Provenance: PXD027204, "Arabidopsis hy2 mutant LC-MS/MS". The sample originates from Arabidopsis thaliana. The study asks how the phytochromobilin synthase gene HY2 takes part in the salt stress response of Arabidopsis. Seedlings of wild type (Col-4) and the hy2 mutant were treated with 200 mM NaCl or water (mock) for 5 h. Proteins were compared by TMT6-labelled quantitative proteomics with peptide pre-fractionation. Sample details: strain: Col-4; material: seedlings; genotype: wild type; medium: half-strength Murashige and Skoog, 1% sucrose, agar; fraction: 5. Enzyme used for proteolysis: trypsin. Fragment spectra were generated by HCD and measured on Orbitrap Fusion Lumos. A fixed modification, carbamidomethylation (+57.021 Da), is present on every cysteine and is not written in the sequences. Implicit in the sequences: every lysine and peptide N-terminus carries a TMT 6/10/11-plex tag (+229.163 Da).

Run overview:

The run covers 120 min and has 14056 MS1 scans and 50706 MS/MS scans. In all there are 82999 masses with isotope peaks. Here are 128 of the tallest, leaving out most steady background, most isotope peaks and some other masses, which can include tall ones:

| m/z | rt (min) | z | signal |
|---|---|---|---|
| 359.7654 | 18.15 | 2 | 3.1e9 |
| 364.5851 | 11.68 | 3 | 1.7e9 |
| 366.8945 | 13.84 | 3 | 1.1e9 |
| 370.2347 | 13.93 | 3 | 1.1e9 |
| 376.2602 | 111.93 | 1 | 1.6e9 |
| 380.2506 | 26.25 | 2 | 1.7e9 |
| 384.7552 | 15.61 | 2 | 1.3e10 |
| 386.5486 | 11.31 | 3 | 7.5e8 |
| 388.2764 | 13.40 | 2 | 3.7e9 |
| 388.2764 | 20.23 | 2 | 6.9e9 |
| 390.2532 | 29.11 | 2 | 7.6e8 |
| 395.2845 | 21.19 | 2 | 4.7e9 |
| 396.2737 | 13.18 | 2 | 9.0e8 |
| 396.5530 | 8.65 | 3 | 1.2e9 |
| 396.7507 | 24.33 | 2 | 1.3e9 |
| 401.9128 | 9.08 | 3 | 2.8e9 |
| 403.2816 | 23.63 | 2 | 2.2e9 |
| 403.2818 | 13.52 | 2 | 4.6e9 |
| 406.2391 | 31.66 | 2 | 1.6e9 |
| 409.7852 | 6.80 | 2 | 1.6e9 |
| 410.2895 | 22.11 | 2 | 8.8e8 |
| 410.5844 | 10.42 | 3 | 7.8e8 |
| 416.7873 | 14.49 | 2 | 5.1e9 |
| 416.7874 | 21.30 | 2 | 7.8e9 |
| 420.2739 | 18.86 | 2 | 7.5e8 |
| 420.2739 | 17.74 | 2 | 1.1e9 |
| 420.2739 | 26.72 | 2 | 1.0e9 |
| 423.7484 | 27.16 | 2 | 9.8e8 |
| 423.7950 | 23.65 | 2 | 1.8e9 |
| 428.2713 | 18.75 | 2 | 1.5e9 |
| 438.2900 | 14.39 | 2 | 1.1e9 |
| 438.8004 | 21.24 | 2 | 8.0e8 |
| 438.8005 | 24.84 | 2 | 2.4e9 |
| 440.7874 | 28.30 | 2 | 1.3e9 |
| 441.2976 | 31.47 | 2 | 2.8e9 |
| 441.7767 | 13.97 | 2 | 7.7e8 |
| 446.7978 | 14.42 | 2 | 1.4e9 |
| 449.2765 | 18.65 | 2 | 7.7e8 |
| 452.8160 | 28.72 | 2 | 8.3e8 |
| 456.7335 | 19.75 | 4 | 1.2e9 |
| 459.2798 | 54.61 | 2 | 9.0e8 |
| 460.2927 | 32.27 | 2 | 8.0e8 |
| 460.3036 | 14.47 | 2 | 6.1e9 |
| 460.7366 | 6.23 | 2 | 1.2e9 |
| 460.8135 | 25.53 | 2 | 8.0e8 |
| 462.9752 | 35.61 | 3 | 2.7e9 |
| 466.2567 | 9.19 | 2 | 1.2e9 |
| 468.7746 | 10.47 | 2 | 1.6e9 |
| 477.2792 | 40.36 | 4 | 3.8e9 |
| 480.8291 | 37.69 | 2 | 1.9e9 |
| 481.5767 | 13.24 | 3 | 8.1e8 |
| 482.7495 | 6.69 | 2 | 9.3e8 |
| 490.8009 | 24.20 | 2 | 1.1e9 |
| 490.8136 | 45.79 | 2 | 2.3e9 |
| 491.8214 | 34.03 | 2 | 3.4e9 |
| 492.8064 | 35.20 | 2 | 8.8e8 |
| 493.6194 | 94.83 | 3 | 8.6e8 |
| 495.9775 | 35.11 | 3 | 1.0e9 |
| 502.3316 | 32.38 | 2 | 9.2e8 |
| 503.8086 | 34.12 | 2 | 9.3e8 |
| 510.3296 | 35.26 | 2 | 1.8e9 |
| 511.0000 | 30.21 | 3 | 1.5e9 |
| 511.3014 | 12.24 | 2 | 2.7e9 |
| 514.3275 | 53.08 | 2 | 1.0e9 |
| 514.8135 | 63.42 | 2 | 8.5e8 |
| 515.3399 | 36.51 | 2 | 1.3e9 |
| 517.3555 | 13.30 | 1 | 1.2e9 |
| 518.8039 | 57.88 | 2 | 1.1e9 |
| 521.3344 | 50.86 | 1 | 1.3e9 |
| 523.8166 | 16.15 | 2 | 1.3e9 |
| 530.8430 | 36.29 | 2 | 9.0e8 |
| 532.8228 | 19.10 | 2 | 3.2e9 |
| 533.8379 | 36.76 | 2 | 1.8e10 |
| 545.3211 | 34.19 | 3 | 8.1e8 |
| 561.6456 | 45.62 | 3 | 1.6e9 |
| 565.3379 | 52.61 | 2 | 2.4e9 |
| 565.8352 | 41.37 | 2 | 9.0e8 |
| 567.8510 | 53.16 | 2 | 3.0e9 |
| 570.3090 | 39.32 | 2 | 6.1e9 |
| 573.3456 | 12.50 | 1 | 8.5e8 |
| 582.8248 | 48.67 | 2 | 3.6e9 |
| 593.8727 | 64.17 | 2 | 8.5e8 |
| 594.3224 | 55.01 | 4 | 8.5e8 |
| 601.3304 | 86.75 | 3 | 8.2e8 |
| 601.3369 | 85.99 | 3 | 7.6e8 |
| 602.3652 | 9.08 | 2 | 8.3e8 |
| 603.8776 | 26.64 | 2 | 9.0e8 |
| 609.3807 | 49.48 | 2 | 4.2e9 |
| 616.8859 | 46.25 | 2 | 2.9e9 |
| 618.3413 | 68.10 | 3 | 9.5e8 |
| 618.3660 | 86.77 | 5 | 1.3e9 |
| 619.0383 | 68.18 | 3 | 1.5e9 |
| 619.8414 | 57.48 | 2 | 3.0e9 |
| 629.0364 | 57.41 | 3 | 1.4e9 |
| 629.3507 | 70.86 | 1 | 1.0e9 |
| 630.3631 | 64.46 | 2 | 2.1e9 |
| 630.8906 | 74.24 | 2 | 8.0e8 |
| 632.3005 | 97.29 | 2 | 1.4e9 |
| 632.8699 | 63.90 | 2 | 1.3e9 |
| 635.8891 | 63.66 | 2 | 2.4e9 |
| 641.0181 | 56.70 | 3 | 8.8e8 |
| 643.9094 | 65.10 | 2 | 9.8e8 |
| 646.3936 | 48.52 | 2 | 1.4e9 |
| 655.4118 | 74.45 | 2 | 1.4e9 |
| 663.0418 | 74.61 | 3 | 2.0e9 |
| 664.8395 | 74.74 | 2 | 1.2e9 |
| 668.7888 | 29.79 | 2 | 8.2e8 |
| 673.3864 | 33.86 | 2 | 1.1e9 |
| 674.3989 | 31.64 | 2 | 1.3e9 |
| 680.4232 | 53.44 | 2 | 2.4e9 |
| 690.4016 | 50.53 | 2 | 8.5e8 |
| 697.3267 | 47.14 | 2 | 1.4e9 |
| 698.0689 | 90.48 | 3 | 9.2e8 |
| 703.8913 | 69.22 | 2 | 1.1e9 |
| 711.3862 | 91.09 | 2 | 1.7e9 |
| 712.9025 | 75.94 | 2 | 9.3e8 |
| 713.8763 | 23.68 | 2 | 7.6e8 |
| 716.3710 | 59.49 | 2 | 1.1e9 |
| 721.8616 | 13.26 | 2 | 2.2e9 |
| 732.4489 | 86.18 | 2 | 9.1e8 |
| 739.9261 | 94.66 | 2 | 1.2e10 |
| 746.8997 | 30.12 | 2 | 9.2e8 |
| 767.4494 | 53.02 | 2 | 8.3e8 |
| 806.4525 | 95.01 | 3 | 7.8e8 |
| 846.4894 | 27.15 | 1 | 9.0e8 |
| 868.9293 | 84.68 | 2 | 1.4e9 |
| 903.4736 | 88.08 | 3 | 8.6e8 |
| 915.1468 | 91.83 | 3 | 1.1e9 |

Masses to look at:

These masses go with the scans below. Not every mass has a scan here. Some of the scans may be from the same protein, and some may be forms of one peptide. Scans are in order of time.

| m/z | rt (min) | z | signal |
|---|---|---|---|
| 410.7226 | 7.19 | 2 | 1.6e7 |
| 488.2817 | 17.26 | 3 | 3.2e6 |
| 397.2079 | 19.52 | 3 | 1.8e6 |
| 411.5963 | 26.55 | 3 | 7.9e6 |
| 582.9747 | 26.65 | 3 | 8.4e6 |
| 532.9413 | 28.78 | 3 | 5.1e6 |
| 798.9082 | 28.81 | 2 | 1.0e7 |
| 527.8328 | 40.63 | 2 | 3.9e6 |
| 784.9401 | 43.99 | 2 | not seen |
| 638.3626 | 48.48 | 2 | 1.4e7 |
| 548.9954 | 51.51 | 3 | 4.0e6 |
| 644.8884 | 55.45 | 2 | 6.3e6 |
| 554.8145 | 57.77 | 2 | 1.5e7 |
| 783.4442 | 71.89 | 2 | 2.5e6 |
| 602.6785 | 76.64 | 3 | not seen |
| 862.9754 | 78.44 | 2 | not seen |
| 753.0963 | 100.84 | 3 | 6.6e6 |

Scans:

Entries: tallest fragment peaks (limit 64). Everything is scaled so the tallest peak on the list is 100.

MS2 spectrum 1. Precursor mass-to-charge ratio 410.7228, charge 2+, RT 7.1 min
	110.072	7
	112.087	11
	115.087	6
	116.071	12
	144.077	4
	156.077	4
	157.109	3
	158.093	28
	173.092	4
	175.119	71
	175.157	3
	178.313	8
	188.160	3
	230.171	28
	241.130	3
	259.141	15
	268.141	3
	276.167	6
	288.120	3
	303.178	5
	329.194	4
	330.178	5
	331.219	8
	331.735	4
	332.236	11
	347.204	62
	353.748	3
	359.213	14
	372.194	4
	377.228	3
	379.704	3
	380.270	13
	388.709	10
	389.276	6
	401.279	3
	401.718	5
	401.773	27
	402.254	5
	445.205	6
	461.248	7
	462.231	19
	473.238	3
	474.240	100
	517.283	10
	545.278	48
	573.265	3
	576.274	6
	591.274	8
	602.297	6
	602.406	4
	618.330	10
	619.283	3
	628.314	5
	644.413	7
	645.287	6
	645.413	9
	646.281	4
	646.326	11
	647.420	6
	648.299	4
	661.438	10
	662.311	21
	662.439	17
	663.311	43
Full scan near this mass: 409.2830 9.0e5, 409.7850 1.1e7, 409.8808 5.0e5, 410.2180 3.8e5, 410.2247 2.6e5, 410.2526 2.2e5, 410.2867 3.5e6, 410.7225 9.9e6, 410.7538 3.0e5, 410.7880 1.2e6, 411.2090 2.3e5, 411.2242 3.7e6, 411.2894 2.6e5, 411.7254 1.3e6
Top candidate: no reliable match

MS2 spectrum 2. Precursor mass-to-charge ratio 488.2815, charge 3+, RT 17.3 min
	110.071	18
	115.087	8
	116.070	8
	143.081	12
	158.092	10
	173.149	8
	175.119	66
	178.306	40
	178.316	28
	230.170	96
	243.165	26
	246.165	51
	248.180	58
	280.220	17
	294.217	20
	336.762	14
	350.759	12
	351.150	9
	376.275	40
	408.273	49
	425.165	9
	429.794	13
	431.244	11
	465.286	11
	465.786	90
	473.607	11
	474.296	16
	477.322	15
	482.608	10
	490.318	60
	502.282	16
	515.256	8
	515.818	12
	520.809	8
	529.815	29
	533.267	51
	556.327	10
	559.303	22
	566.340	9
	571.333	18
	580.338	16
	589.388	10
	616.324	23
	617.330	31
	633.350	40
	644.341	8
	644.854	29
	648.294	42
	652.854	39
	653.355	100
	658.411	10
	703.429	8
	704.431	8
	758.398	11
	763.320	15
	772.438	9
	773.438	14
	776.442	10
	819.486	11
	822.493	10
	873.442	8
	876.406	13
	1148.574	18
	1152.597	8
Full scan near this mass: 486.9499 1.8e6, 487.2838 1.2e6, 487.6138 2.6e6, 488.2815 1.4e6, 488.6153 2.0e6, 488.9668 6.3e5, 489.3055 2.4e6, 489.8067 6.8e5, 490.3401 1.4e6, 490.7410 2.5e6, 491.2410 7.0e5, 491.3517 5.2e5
Top candidate: KIDDQTER
Estimated confidence: 99%
Source protein: Transducin/WD40 repeat-like superfamily protein (At1g29320, A0A1P8AW47)
Annotated peaks: 175.119 [y1], 533.267 [y4], 648.294 [y5], 763.320 [y6], 876.406 [y7], 294.217 [b1^2+], 350.759 [b2^2+], 408.273 [b3^2+], 465.786 [b4^2+], 529.815 [b5^2+], 580.338 [b6^2+], 644.854 [b7^2+], 158.092 [y1-NH3], 515.256 [y4-H2O], 520.809 [b5-H2O^2+], 571.333 [b6-H2O^2+], 482.608 [p-NH3^3+], 230.170 [cleaved tag]

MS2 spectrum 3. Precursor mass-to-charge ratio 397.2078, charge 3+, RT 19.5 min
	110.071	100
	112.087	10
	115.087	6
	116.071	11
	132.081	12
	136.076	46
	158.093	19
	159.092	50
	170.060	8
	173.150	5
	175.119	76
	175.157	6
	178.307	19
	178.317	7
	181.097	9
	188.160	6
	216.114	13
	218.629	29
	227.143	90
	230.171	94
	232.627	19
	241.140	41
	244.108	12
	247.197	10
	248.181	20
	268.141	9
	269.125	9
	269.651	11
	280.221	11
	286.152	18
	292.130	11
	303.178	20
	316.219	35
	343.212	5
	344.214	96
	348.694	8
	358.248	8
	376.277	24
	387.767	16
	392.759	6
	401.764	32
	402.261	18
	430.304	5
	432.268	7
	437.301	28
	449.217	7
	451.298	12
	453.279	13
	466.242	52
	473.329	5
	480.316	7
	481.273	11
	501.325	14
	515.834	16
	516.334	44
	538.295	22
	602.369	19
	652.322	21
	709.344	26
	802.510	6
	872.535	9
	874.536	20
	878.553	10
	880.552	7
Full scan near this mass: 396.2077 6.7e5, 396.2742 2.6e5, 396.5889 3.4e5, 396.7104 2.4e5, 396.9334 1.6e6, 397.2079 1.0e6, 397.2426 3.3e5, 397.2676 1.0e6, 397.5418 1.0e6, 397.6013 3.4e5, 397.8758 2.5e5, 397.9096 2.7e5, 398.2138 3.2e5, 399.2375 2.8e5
Top candidate: NHGWYQR
Estimated confidence: 99%
Source protein: rRNA (cytosine-C(5))-methyltransferase NOP2C (NOP2C, Q84MA1)
Annotated peaks: 175.119 [y1], 303.178 [y2], 466.242 [y3], 652.322 [y4], 709.344 [y5], 344.214 [b1], 481.273 [b2], 241.140 [b2^2+], 538.295 [b3], 269.651 [b3^2+], 158.093 [y1-NH3], 286.152 [y2-NH3], 449.217 [y3-NH3], 232.627 [b2-NH3^2+], 316.219 [a1], 453.279 [a2], 216.114 [GW-CO internal], 244.108 [GW internal], 292.130 [YQ internal], 110.071 [imm H], 112.087 [imm R-NH3], 136.076 [imm Y], 159.092 [imm W], 230.171 [cleaved tag]

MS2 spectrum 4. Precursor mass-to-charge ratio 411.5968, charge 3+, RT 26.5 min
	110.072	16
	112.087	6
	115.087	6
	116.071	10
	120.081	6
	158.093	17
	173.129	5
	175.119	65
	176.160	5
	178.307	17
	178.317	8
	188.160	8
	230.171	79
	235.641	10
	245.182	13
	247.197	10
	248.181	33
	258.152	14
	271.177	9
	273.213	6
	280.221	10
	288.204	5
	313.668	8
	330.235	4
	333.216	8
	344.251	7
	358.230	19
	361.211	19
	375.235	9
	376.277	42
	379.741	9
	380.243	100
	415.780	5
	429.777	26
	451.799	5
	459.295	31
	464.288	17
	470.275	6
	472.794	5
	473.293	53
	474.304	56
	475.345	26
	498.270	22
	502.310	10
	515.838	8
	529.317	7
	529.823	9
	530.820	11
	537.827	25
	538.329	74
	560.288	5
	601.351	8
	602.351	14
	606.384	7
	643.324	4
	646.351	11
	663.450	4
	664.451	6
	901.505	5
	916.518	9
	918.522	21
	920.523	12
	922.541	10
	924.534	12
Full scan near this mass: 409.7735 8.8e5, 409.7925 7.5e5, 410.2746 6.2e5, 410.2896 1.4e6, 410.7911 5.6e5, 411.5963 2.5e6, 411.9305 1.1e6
Top candidate: KGDVSLR
Estimated confidence: 99%
Source protein: Transducin/WD40 repeat-like superfamily protein (At1g29320, A0A1P8AW47)
Annotated peaks: 175.119 [y1], 288.204 [y2], 375.235 [y3], 474.304 [y4], 646.351 [y6], 380.243 [b3^2+], 429.777 [b4^2+], 473.293 [b5^2+], 158.093 [y1-NH3], 271.177 [y2-NH3], 464.288 [b5-H2O^2+], 112.087 [imm R-NH3], 230.171 [cleaved tag]

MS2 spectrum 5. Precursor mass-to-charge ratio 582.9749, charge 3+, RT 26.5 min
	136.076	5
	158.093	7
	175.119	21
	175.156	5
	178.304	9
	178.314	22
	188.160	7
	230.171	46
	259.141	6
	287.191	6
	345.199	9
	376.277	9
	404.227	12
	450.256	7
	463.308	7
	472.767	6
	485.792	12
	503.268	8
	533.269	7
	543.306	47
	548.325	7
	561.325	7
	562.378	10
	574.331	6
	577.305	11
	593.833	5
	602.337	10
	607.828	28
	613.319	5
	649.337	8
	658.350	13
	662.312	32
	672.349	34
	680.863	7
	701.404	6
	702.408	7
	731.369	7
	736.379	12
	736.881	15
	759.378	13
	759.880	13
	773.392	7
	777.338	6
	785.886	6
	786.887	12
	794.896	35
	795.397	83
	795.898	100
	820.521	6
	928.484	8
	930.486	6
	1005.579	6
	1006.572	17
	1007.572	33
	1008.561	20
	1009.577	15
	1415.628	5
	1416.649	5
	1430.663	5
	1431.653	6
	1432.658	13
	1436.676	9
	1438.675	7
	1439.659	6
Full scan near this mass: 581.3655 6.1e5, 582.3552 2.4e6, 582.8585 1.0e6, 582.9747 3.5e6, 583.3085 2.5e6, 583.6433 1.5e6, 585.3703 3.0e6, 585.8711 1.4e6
Top candidate: GYYKDEEQTR
Estimated confidence: 99%
Source protein: Long chain acyl-CoA synthetase 7, peroxisomal (LACS7, Q8LKS5)
Annotated peaks: 175.119 [y1], 404.227 [y3], 533.269 [y4], 662.312 [y5], 777.338 [y6], 649.337 [y8^2+], 287.191 [b1], 450.256 [b2], 613.319 [b3], 485.792 [b4^2+], 543.306 [b5^2+], 607.828 [b6^2+], 672.349 [b7^2+], 736.379 [b8^2+], 158.093 [y1-NH3], 259.141 [y2-NH3], 577.305 [p-NH3^3+], 136.076 [imm Y], 230.171 [cleaved tag], 736.881 [b8^2+ iso1]
Likely co-fragmented peptide: DSAVVSK/2 at m/z 582.36, with 376.277 [y1], 463.308 [y2], 503.268 [b3], 562.378 [y3], 602.337 [b4], 701.404 [b5]

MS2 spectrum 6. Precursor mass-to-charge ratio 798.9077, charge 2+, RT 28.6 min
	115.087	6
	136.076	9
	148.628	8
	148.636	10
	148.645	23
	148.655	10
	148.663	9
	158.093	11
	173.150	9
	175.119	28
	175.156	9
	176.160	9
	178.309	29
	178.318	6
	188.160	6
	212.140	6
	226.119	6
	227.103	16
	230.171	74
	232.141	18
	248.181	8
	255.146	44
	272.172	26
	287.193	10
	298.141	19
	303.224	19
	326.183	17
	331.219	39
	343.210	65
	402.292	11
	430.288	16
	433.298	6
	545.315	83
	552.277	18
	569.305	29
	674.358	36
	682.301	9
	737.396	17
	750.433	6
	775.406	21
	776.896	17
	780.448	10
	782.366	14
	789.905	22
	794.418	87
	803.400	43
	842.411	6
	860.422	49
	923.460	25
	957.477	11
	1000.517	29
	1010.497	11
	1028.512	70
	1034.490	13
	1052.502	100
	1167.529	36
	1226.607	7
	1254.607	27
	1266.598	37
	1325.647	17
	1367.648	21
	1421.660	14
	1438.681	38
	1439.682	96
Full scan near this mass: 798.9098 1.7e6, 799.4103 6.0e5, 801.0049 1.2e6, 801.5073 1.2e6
Top candidate: TVDEEGPAPEAPR
Estimated confidence: 99%
Source protein: ABC transporter F family member 4 (ABCF4, Q9M1H3)
Annotated peaks: 175.119 [y1], 272.172 [y2], 343.210 [y3], 569.305 [y5], 737.396 [y7], 794.418 [y8], 923.460 [y9], 1052.502 [y10], 1167.529 [y11], 1266.598 [y12], 331.219 [b1], 430.288 [b2], 545.315 [b3], 674.358 [b4], 803.400 [b5], 860.422 [b6], 957.477 [b7], 1028.512 [b8], 1254.607 [b10], 1325.647 [b11], 158.093 [y1-NH3], 255.146 [y2-NH3], 326.183 [y3-NH3], 552.277 [y5-NH3], 1034.490 [y10-H2O], 842.411 [b6-H2O], 1010.497 [b8-H2O], 303.224 [a1], 402.292 [a2], 775.406 [a5], 1000.517 [a8], 1226.607 [a10], 789.905 [p-H2O^2+], 226.119 [GPA internal], 227.103 [PE internal], 298.141 [APE internal], 230.171 [cleaved tag]

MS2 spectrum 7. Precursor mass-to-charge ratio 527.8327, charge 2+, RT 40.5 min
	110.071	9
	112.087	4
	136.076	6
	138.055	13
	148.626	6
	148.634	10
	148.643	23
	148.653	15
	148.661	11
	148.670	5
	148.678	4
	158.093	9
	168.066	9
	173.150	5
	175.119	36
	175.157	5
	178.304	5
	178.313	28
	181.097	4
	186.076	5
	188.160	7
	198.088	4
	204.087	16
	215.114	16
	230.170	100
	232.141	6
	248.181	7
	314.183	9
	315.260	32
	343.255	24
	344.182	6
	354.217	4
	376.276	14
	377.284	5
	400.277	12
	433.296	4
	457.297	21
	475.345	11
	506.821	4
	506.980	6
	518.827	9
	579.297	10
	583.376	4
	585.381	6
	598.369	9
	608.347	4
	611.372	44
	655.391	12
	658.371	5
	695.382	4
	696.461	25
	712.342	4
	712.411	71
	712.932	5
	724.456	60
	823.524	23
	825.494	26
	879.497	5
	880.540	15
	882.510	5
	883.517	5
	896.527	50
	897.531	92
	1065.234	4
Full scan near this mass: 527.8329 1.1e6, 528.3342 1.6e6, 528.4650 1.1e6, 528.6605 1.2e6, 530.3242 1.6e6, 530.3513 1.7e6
Top candidate: IGGPGLVGR
Estimated confidence: 99%
Source protein: rRNA (cytosine-C(5))-methyltransferase NOP2C (NOP2C, Q84MA1)
Annotated peaks: 175.119 [y1], 232.141 [y2], 598.369 [y6], 655.391 [y7], 712.411 [y8], 343.255 [b1], 400.277 [b2], 457.297 [b3], 611.372 [b5], 724.456 [b6], 823.524 [b7], 880.540 [b8], 158.093 [y1-NH3], 215.114 [y2-NH3], 314.183 [y3-NH3], 695.382 [y8-NH3], 315.260 [a1], 583.376 [a5], 696.461 [a6], 518.827 [p-H2O^2+], 112.087 [imm R-NH3], 230.170 [cleaved tag]

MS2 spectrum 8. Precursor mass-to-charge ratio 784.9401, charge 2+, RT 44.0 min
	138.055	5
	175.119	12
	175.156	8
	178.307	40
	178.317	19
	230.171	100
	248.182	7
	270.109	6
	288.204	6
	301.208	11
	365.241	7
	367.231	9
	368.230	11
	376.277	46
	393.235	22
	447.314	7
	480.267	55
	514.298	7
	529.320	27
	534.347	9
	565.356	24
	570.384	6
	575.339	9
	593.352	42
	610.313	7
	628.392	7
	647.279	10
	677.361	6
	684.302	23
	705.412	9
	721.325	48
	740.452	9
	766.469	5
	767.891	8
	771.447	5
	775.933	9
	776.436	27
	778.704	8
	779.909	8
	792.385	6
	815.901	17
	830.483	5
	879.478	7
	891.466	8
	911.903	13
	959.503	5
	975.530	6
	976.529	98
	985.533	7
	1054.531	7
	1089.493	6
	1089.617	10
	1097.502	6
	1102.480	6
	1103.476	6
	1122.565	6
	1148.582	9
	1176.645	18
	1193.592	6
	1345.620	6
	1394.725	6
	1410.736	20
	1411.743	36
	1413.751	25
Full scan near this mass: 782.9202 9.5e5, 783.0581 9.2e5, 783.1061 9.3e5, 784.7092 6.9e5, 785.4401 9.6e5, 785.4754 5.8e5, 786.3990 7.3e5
Top candidate: YSLPSSGNSAK
Estimated confidence: 99%
Source protein: Protein IQ-DOMAIN 30 (IQD30, Q501D2)
Annotated peaks: 376.277 [y1], 447.314 [y2], 534.347 [y3], 705.412 [y5], 879.478 [y7], 976.529 [y8], 1089.617 [y9], 1176.645 [y10], 393.235 [b1], 480.267 [b2], 593.352 [b3], 1122.565 [b9], 959.503 [y8-NH3], 575.339 [b3-H2O], 365.241 [a1], 565.356 [a3], 775.933 [p-H2O^2+], 230.171 [cleaved tag]

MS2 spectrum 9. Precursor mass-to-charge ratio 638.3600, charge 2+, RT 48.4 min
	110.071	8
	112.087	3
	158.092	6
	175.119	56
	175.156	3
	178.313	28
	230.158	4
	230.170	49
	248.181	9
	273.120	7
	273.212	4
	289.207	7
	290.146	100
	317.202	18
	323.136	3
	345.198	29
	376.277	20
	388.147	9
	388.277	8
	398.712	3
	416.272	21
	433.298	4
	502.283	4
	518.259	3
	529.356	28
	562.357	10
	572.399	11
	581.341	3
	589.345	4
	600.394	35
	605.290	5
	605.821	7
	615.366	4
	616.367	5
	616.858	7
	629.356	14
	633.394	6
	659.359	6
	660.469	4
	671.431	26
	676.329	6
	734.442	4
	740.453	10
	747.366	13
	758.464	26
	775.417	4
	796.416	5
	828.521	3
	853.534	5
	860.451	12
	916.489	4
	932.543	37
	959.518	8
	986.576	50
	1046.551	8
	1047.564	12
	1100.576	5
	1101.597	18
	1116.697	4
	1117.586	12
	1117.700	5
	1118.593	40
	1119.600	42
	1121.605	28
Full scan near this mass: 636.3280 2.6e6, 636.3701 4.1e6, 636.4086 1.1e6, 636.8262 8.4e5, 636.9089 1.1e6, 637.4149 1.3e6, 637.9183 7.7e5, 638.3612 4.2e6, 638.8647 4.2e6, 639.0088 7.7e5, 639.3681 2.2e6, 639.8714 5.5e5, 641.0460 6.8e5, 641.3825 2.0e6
Top candidate: SVLAASIDDR
Estimated confidence: 99%
Source protein: Transducin/WD40 repeat-like superfamily protein (At1g29320, A0A1P8AW47)
Annotated peaks: 175.119 [y1], 290.146 [y2], 518.259 [y4], 605.290 [y5], 676.329 [y6], 747.366 [y7], 860.451 [y8], 959.518 [y9], 317.202 [b1], 416.272 [b2], 529.356 [b3], 600.394 [b4], 671.431 [b5], 758.464 [b6], 986.576 [b8], 1101.597 [b9], 158.092 [y1-NH3], 273.120 [y2-NH3], 388.147 [y3-NH3], 740.453 [b6-H2O], 853.534 [b7-H2O], 289.207 [a1], 388.277 [a2], 572.399 [a4], 629.356 [p-H2O^2+], 112.087 [imm R-NH3], 230.170 [cleaved tag]

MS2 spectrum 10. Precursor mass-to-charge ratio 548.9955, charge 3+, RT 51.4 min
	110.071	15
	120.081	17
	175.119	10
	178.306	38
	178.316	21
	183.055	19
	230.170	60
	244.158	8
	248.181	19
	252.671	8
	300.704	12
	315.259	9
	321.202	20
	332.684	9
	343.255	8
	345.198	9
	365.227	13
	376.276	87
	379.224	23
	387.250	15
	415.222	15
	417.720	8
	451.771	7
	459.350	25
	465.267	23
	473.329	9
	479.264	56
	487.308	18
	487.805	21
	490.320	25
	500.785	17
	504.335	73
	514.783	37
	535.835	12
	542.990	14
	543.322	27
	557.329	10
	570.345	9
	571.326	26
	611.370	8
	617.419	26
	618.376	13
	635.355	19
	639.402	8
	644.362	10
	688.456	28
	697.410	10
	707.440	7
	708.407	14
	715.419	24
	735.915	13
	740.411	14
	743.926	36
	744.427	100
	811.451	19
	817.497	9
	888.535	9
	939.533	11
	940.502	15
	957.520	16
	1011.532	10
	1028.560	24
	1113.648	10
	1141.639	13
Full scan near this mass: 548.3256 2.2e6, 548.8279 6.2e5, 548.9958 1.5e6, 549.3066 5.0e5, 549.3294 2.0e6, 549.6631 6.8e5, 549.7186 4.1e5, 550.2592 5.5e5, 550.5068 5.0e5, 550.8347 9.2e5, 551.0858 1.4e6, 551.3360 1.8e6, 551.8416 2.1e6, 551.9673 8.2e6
Top candidate: LREEAEALQK
Estimated confidence: 99%
Source protein: ABC transporter F family member 4 (ABCF4, Q9M1H3)
Annotated peaks: 376.276 [y1], 504.335 [y2], 252.671 [y2^2+], 617.419 [y3], 688.456 [y4], 817.497 [y5], 888.535 [y6], 343.255 [b1], 379.224 [b4^2+], 957.520 [b6], 479.264 [b6^2+], 1028.560 [b7], 514.783 [b7^2+], 1141.639 [b8], 571.326 [b8^2+], 635.355 [b9^2+], 487.308 [y2-NH3], 244.158 [y2-NH3^2+], 611.370 [b3-NH3], 740.411 [b4-NH3], 811.451 [b5-NH3], 940.502 [b6-NH3], 1011.532 [b7-NH3], 315.259 [a1], 1113.648 [a8], 542.990 [p-H2O^3+], 543.322 [p-NH3^3+], 230.170 [cleaved tag]

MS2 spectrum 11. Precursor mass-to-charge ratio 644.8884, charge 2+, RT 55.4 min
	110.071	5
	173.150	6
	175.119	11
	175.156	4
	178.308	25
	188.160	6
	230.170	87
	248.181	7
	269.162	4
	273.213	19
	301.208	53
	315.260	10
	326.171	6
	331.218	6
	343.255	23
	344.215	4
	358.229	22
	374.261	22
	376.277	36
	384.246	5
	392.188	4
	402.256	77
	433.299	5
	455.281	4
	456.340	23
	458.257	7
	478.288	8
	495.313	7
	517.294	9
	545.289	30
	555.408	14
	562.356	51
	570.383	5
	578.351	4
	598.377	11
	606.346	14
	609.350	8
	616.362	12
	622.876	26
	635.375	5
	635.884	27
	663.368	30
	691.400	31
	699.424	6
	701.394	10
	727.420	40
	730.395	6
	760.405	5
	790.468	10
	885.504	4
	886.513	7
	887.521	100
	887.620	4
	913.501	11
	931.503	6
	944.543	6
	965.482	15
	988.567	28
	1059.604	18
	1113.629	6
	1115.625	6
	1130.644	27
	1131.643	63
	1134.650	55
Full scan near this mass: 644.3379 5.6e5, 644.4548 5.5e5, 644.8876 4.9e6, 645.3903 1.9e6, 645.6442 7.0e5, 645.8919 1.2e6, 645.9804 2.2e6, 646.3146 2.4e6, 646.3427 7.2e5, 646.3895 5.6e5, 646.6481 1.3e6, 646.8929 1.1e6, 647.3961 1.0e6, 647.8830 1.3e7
Top candidate: ATPVEWK
Estimated confidence: 99%
Source protein: Protein IQ-DOMAIN 30 (IQD30, Q501D2)
Annotated peaks: 376.277 [y1], 562.356 [y2], 691.400 [y3], 790.468 [y4], 887.521 [y5], 988.567 [y6], 301.208 [b1], 402.256 [b2], 598.377 [b4], 727.420 [b5], 913.501 [b6], 384.246 [b2-H2O], 273.213 [a1], 374.261 [a2], 570.383 [a4], 699.424 [a5], 885.504 [a6], 635.884 [p-H2O^2+], 326.171 [PVE internal], 230.170 [cleaved tag]

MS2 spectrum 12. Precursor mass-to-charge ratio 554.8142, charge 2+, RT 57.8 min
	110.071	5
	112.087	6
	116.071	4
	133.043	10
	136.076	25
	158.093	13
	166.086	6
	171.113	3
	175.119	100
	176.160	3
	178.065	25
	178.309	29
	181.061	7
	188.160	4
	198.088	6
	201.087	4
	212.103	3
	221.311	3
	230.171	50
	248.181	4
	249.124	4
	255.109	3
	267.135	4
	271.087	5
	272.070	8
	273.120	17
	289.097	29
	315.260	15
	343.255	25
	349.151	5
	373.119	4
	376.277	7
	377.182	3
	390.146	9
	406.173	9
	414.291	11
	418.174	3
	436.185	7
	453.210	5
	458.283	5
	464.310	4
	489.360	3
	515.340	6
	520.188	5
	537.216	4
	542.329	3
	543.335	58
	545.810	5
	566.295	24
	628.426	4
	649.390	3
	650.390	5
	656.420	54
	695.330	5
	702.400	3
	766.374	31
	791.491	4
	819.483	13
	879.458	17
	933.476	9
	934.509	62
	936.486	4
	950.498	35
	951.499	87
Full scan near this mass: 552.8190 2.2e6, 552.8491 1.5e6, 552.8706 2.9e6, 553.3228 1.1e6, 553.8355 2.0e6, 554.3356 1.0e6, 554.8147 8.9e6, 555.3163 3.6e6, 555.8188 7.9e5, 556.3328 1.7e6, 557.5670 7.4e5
Top candidate: LAELYDR
Estimated confidence: 99%
Source protein: ABC transporter F family member 4 (ABCF4, Q9M1H3)
Annotated peaks: 175.119 [y1], 453.210 [y3], 566.295 [y4], 695.330 [y5], 766.374 [y6], 343.255 [b1], 414.291 [b2], 543.335 [b3], 656.420 [b4], 819.483 [b5], 934.509 [b6], 158.093 [y1-NH3], 273.120 [y2-NH3], 436.185 [y3-NH3], 315.260 [a1], 515.340 [a3], 628.426 [a4], 791.491 [a5], 545.810 [p-H2O^2+], 201.087 [AE internal], 112.087 [imm R-NH3], 136.076 [imm Y], 230.171 [cleaved tag]

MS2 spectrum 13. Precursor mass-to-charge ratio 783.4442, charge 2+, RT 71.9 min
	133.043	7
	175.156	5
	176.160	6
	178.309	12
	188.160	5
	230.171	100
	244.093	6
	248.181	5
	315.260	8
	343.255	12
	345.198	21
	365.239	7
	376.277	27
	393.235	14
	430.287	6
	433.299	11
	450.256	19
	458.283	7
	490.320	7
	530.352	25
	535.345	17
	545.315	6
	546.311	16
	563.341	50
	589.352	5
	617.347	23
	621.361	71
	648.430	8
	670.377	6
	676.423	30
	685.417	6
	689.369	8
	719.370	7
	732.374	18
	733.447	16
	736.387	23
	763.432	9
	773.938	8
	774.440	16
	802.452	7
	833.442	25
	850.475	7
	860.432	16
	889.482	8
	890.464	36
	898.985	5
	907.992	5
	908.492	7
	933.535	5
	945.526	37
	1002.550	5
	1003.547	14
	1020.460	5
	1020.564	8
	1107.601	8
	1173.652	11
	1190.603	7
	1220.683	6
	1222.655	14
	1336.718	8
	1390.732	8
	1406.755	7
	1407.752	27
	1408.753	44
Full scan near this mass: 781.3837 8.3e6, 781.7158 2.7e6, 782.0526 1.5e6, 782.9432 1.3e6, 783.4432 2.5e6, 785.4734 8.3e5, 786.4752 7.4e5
Top candidate: YGLIGPN[Deamidated]GMGK
Estimated confidence: 99%
Source protein: ABC transporter F family member 4 (ABCF4, Q9M1H3)
Annotated peaks: 376.277 [y1], 433.299 [y2], 621.361 [y4], 736.387 [y5], 833.442 [y6], 890.464 [y7], 1003.547 [y8], 1173.652 [y10], 393.235 [b1], 450.256 [b2], 563.341 [b3], 676.423 [b4], 733.447 [b5], 945.526 [b7], 1002.550 [b8], 1190.603 [b10], 365.239 [a1], 535.345 [a3], 648.430 [a4], 774.440 [p-H2O^2+], 230.171 [cleaved tag]

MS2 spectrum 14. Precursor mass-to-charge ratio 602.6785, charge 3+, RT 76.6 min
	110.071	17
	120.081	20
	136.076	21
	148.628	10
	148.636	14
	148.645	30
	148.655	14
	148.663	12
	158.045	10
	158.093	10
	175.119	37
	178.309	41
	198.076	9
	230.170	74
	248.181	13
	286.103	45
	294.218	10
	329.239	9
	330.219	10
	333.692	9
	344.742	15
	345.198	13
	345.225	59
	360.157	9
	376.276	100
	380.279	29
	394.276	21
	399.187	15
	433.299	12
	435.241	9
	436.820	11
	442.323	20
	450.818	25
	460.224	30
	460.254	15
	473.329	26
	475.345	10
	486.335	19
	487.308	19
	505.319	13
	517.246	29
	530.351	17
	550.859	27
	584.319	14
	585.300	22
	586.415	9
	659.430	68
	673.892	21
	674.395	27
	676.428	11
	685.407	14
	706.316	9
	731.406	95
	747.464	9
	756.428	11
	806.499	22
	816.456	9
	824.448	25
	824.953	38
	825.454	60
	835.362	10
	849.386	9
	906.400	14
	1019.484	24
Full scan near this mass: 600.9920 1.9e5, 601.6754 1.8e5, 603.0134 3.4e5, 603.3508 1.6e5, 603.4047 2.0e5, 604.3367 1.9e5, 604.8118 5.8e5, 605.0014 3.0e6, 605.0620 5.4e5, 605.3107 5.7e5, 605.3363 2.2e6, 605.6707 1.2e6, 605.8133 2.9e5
Top candidate: KTVLAEMDDLGR
Estimated confidence: 99%
Source protein: Long chain acyl-CoA synthetase 7, peroxisomal (LACS7, Q8LKS5)
Annotated peaks: 175.119 [y1], 345.225 [y3], 460.254 [y4], 706.316 [y6], 835.362 [y7], 906.400 [y8], 1019.484 [y9], 294.218 [b1^2+], 344.742 [b2^2+], 394.276 [b3^2+], 450.818 [b4^2+], 486.335 [b5^2+], 550.859 [b6^2+], 673.892 [b8^2+], 731.406 [b9^2+], 816.456 [b11^2+], 158.093 [y1-NH3], 230.170 [cleaved tag], 674.395 [b8^2+ iso1]

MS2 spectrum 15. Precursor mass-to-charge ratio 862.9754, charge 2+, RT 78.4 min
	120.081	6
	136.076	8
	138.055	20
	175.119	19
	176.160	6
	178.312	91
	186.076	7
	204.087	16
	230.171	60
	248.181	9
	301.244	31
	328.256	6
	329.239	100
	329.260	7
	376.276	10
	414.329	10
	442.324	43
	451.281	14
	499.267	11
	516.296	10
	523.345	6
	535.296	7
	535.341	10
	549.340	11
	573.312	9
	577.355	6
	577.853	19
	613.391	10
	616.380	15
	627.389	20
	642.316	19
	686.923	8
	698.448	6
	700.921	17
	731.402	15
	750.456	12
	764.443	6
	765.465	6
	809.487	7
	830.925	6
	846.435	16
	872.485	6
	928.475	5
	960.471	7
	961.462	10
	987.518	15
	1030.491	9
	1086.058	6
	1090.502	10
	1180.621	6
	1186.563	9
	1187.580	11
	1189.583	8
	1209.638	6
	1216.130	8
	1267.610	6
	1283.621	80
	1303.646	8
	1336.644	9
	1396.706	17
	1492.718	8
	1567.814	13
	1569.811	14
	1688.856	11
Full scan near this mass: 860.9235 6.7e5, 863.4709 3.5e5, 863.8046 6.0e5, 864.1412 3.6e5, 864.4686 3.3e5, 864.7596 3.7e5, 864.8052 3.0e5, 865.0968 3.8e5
Top candidate: VIPPENLGCPPFR
Estimated confidence: 99%
Source protein: Transducin/WD40 repeat-like superfamily protein (At1g29320, A0A1P8AW47)
Annotated peaks: 175.119 [y1], 516.296 [y4], 846.435 [y7], 960.471 [y8], 1186.563 [y10], 1283.621 [y11], 642.316 [y11^2+], 1396.706 [y12], 329.239 [b1], 442.324 [b2], 765.465 [b5], 1209.638 [b9], 499.267 [y4-NH3], 301.244 [a1], 414.329 [a2], 120.081 [imm F], 230.171 [cleaved tag]

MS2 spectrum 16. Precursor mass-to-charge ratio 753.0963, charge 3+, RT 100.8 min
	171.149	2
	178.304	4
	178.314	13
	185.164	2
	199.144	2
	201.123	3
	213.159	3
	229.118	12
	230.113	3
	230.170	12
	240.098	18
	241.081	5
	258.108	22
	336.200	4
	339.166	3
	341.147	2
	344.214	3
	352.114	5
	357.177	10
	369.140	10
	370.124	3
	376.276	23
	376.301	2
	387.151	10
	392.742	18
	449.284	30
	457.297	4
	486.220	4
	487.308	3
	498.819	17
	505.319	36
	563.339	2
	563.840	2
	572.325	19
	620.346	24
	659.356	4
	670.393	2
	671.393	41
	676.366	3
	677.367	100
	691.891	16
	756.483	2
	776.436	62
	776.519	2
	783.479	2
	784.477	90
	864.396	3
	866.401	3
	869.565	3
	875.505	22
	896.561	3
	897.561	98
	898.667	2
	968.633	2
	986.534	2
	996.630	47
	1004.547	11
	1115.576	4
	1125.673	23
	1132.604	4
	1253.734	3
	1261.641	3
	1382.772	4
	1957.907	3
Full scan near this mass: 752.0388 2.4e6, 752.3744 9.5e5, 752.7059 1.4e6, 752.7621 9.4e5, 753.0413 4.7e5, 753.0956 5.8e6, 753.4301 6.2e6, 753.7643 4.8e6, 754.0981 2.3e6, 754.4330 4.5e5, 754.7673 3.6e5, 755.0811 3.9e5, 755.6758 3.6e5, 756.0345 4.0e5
Top candidate: NIDVLLVEQEVVGDEK
Estimated confidence: 99%
Source protein: ABC transporter F family member 4 (ABCF4, Q9M1H3)
Annotated peaks: 376.276 [y1], 505.319 [y2], 620.346 [y3], 677.367 [y4], 776.436 [y5], 875.505 [y6], 1004.547 [y7], 1132.604 [y8], 1261.641 [y9], 344.214 [b1], 457.297 [b2], 572.325 [b3], 671.393 [b4], 784.477 [b5], 897.561 [b6], 996.630 [b7], 1125.673 [b8], 1253.734 [b9], 1382.772 [b10], 487.308 [y2-H2O], 659.356 [y4-H2O], 986.534 [y7-H2O], 1115.576 [y8-NH3], 756.483 [a5], 869.565 [a6], 968.633 [a7], 171.149 [VV-CO internal], 185.164 [VL-CO internal], 199.144 [VV internal], 201.123 [ID-CO internal], 213.159 [VL internal], 229.118 [ID internal], 230.113 [EQ-CO internal], 240.098 [EQ-H2O internal], 258.108 [EQ internal], 339.166 [VEQ-H2O internal], 357.177 [VEQ internal], 369.140 [EQE-H2O internal], 387.151 [EQE internal], 486.220 [VEQE internal], 230.170 [cleaved tag]

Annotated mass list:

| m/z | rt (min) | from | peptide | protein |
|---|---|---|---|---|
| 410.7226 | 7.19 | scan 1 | unknown | - |
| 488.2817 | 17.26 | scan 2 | KIDDQTER | Transducin/WD40 repeat-like superfamily protein (A0A1P8AW47) |
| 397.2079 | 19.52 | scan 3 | NHGWYQR | NOP2C |
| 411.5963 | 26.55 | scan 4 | KGDVSLR | Transducin/WD40 repeat-like superfamily protein (A0A1P8AW47) |
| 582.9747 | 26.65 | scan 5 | GYYKDEEQTR | LACS7 |
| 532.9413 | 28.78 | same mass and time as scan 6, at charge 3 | TVDEEGPAPEAPR | ABCF4 |
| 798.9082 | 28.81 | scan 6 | TVDEEGPAPEAPR | ABCF4 |
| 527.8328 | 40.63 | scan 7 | IGGPGLVGR | NOP2C |
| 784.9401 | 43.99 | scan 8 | YSLPSSGNSAK | IQD30 |
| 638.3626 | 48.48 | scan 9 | SVLAASIDDR | Transducin/WD40 repeat-like superfamily protein (A0A1P8AW47) |
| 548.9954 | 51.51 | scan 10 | LREEAEALQK | ABCF4 |
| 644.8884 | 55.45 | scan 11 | ATPVEWK | IQD30 |
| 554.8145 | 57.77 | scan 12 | LAELYDR | ABCF4 |
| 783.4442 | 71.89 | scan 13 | YGLIGPN[Deamidated]GMGK | ABCF4 |
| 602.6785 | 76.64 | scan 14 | KTVLAEMDDLGR | LACS7 |
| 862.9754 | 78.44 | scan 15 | VIPPENLGCPPFR | Transducin/WD40 repeat-like superfamily protein (A0A1P8AW47) |
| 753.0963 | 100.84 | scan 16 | NIDVLLVEQEVVGDEK | ABCF4 |

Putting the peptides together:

- Scans 2, 4, 9 and 15: 4 peptides of Transducin/WD40 repeat-like superfamily protein (At1g29320, A0A1P8AW47). These scans cover residues 4-16, 53-62, 115-122 and 132-138 of its 469 residues.
- Scans 3 and 7: 2 peptides of rRNA (cytosine-C(5))-methyltransferase NOP2C (NOP2C, Q84MA1). These scans cover residues 489-495 and 546-554 of its 599 residues.
- Scans 5 and 14: 2 peptides of Long chain acyl-CoA synthetase 7, peroxisomal (LACS7, Q8LKS5). These scans cover residues 511-520 and 626-637 of its 700 residues.
- Scans 6, 10, 12, 13 and 16: 5 peptides of ABC transporter F family member 4 (ABCF4, Q9M1H3). These scans cover residues 191-201, 218-233, 249-258, 280-286 and 462-474 of its 723 residues.
- Scans 8 and 11: 2 peptides of Protein IQ-DOMAIN 30 (IQD30, Q501D2). These scans cover residues 520-530 and 565-571 of its 572 residues.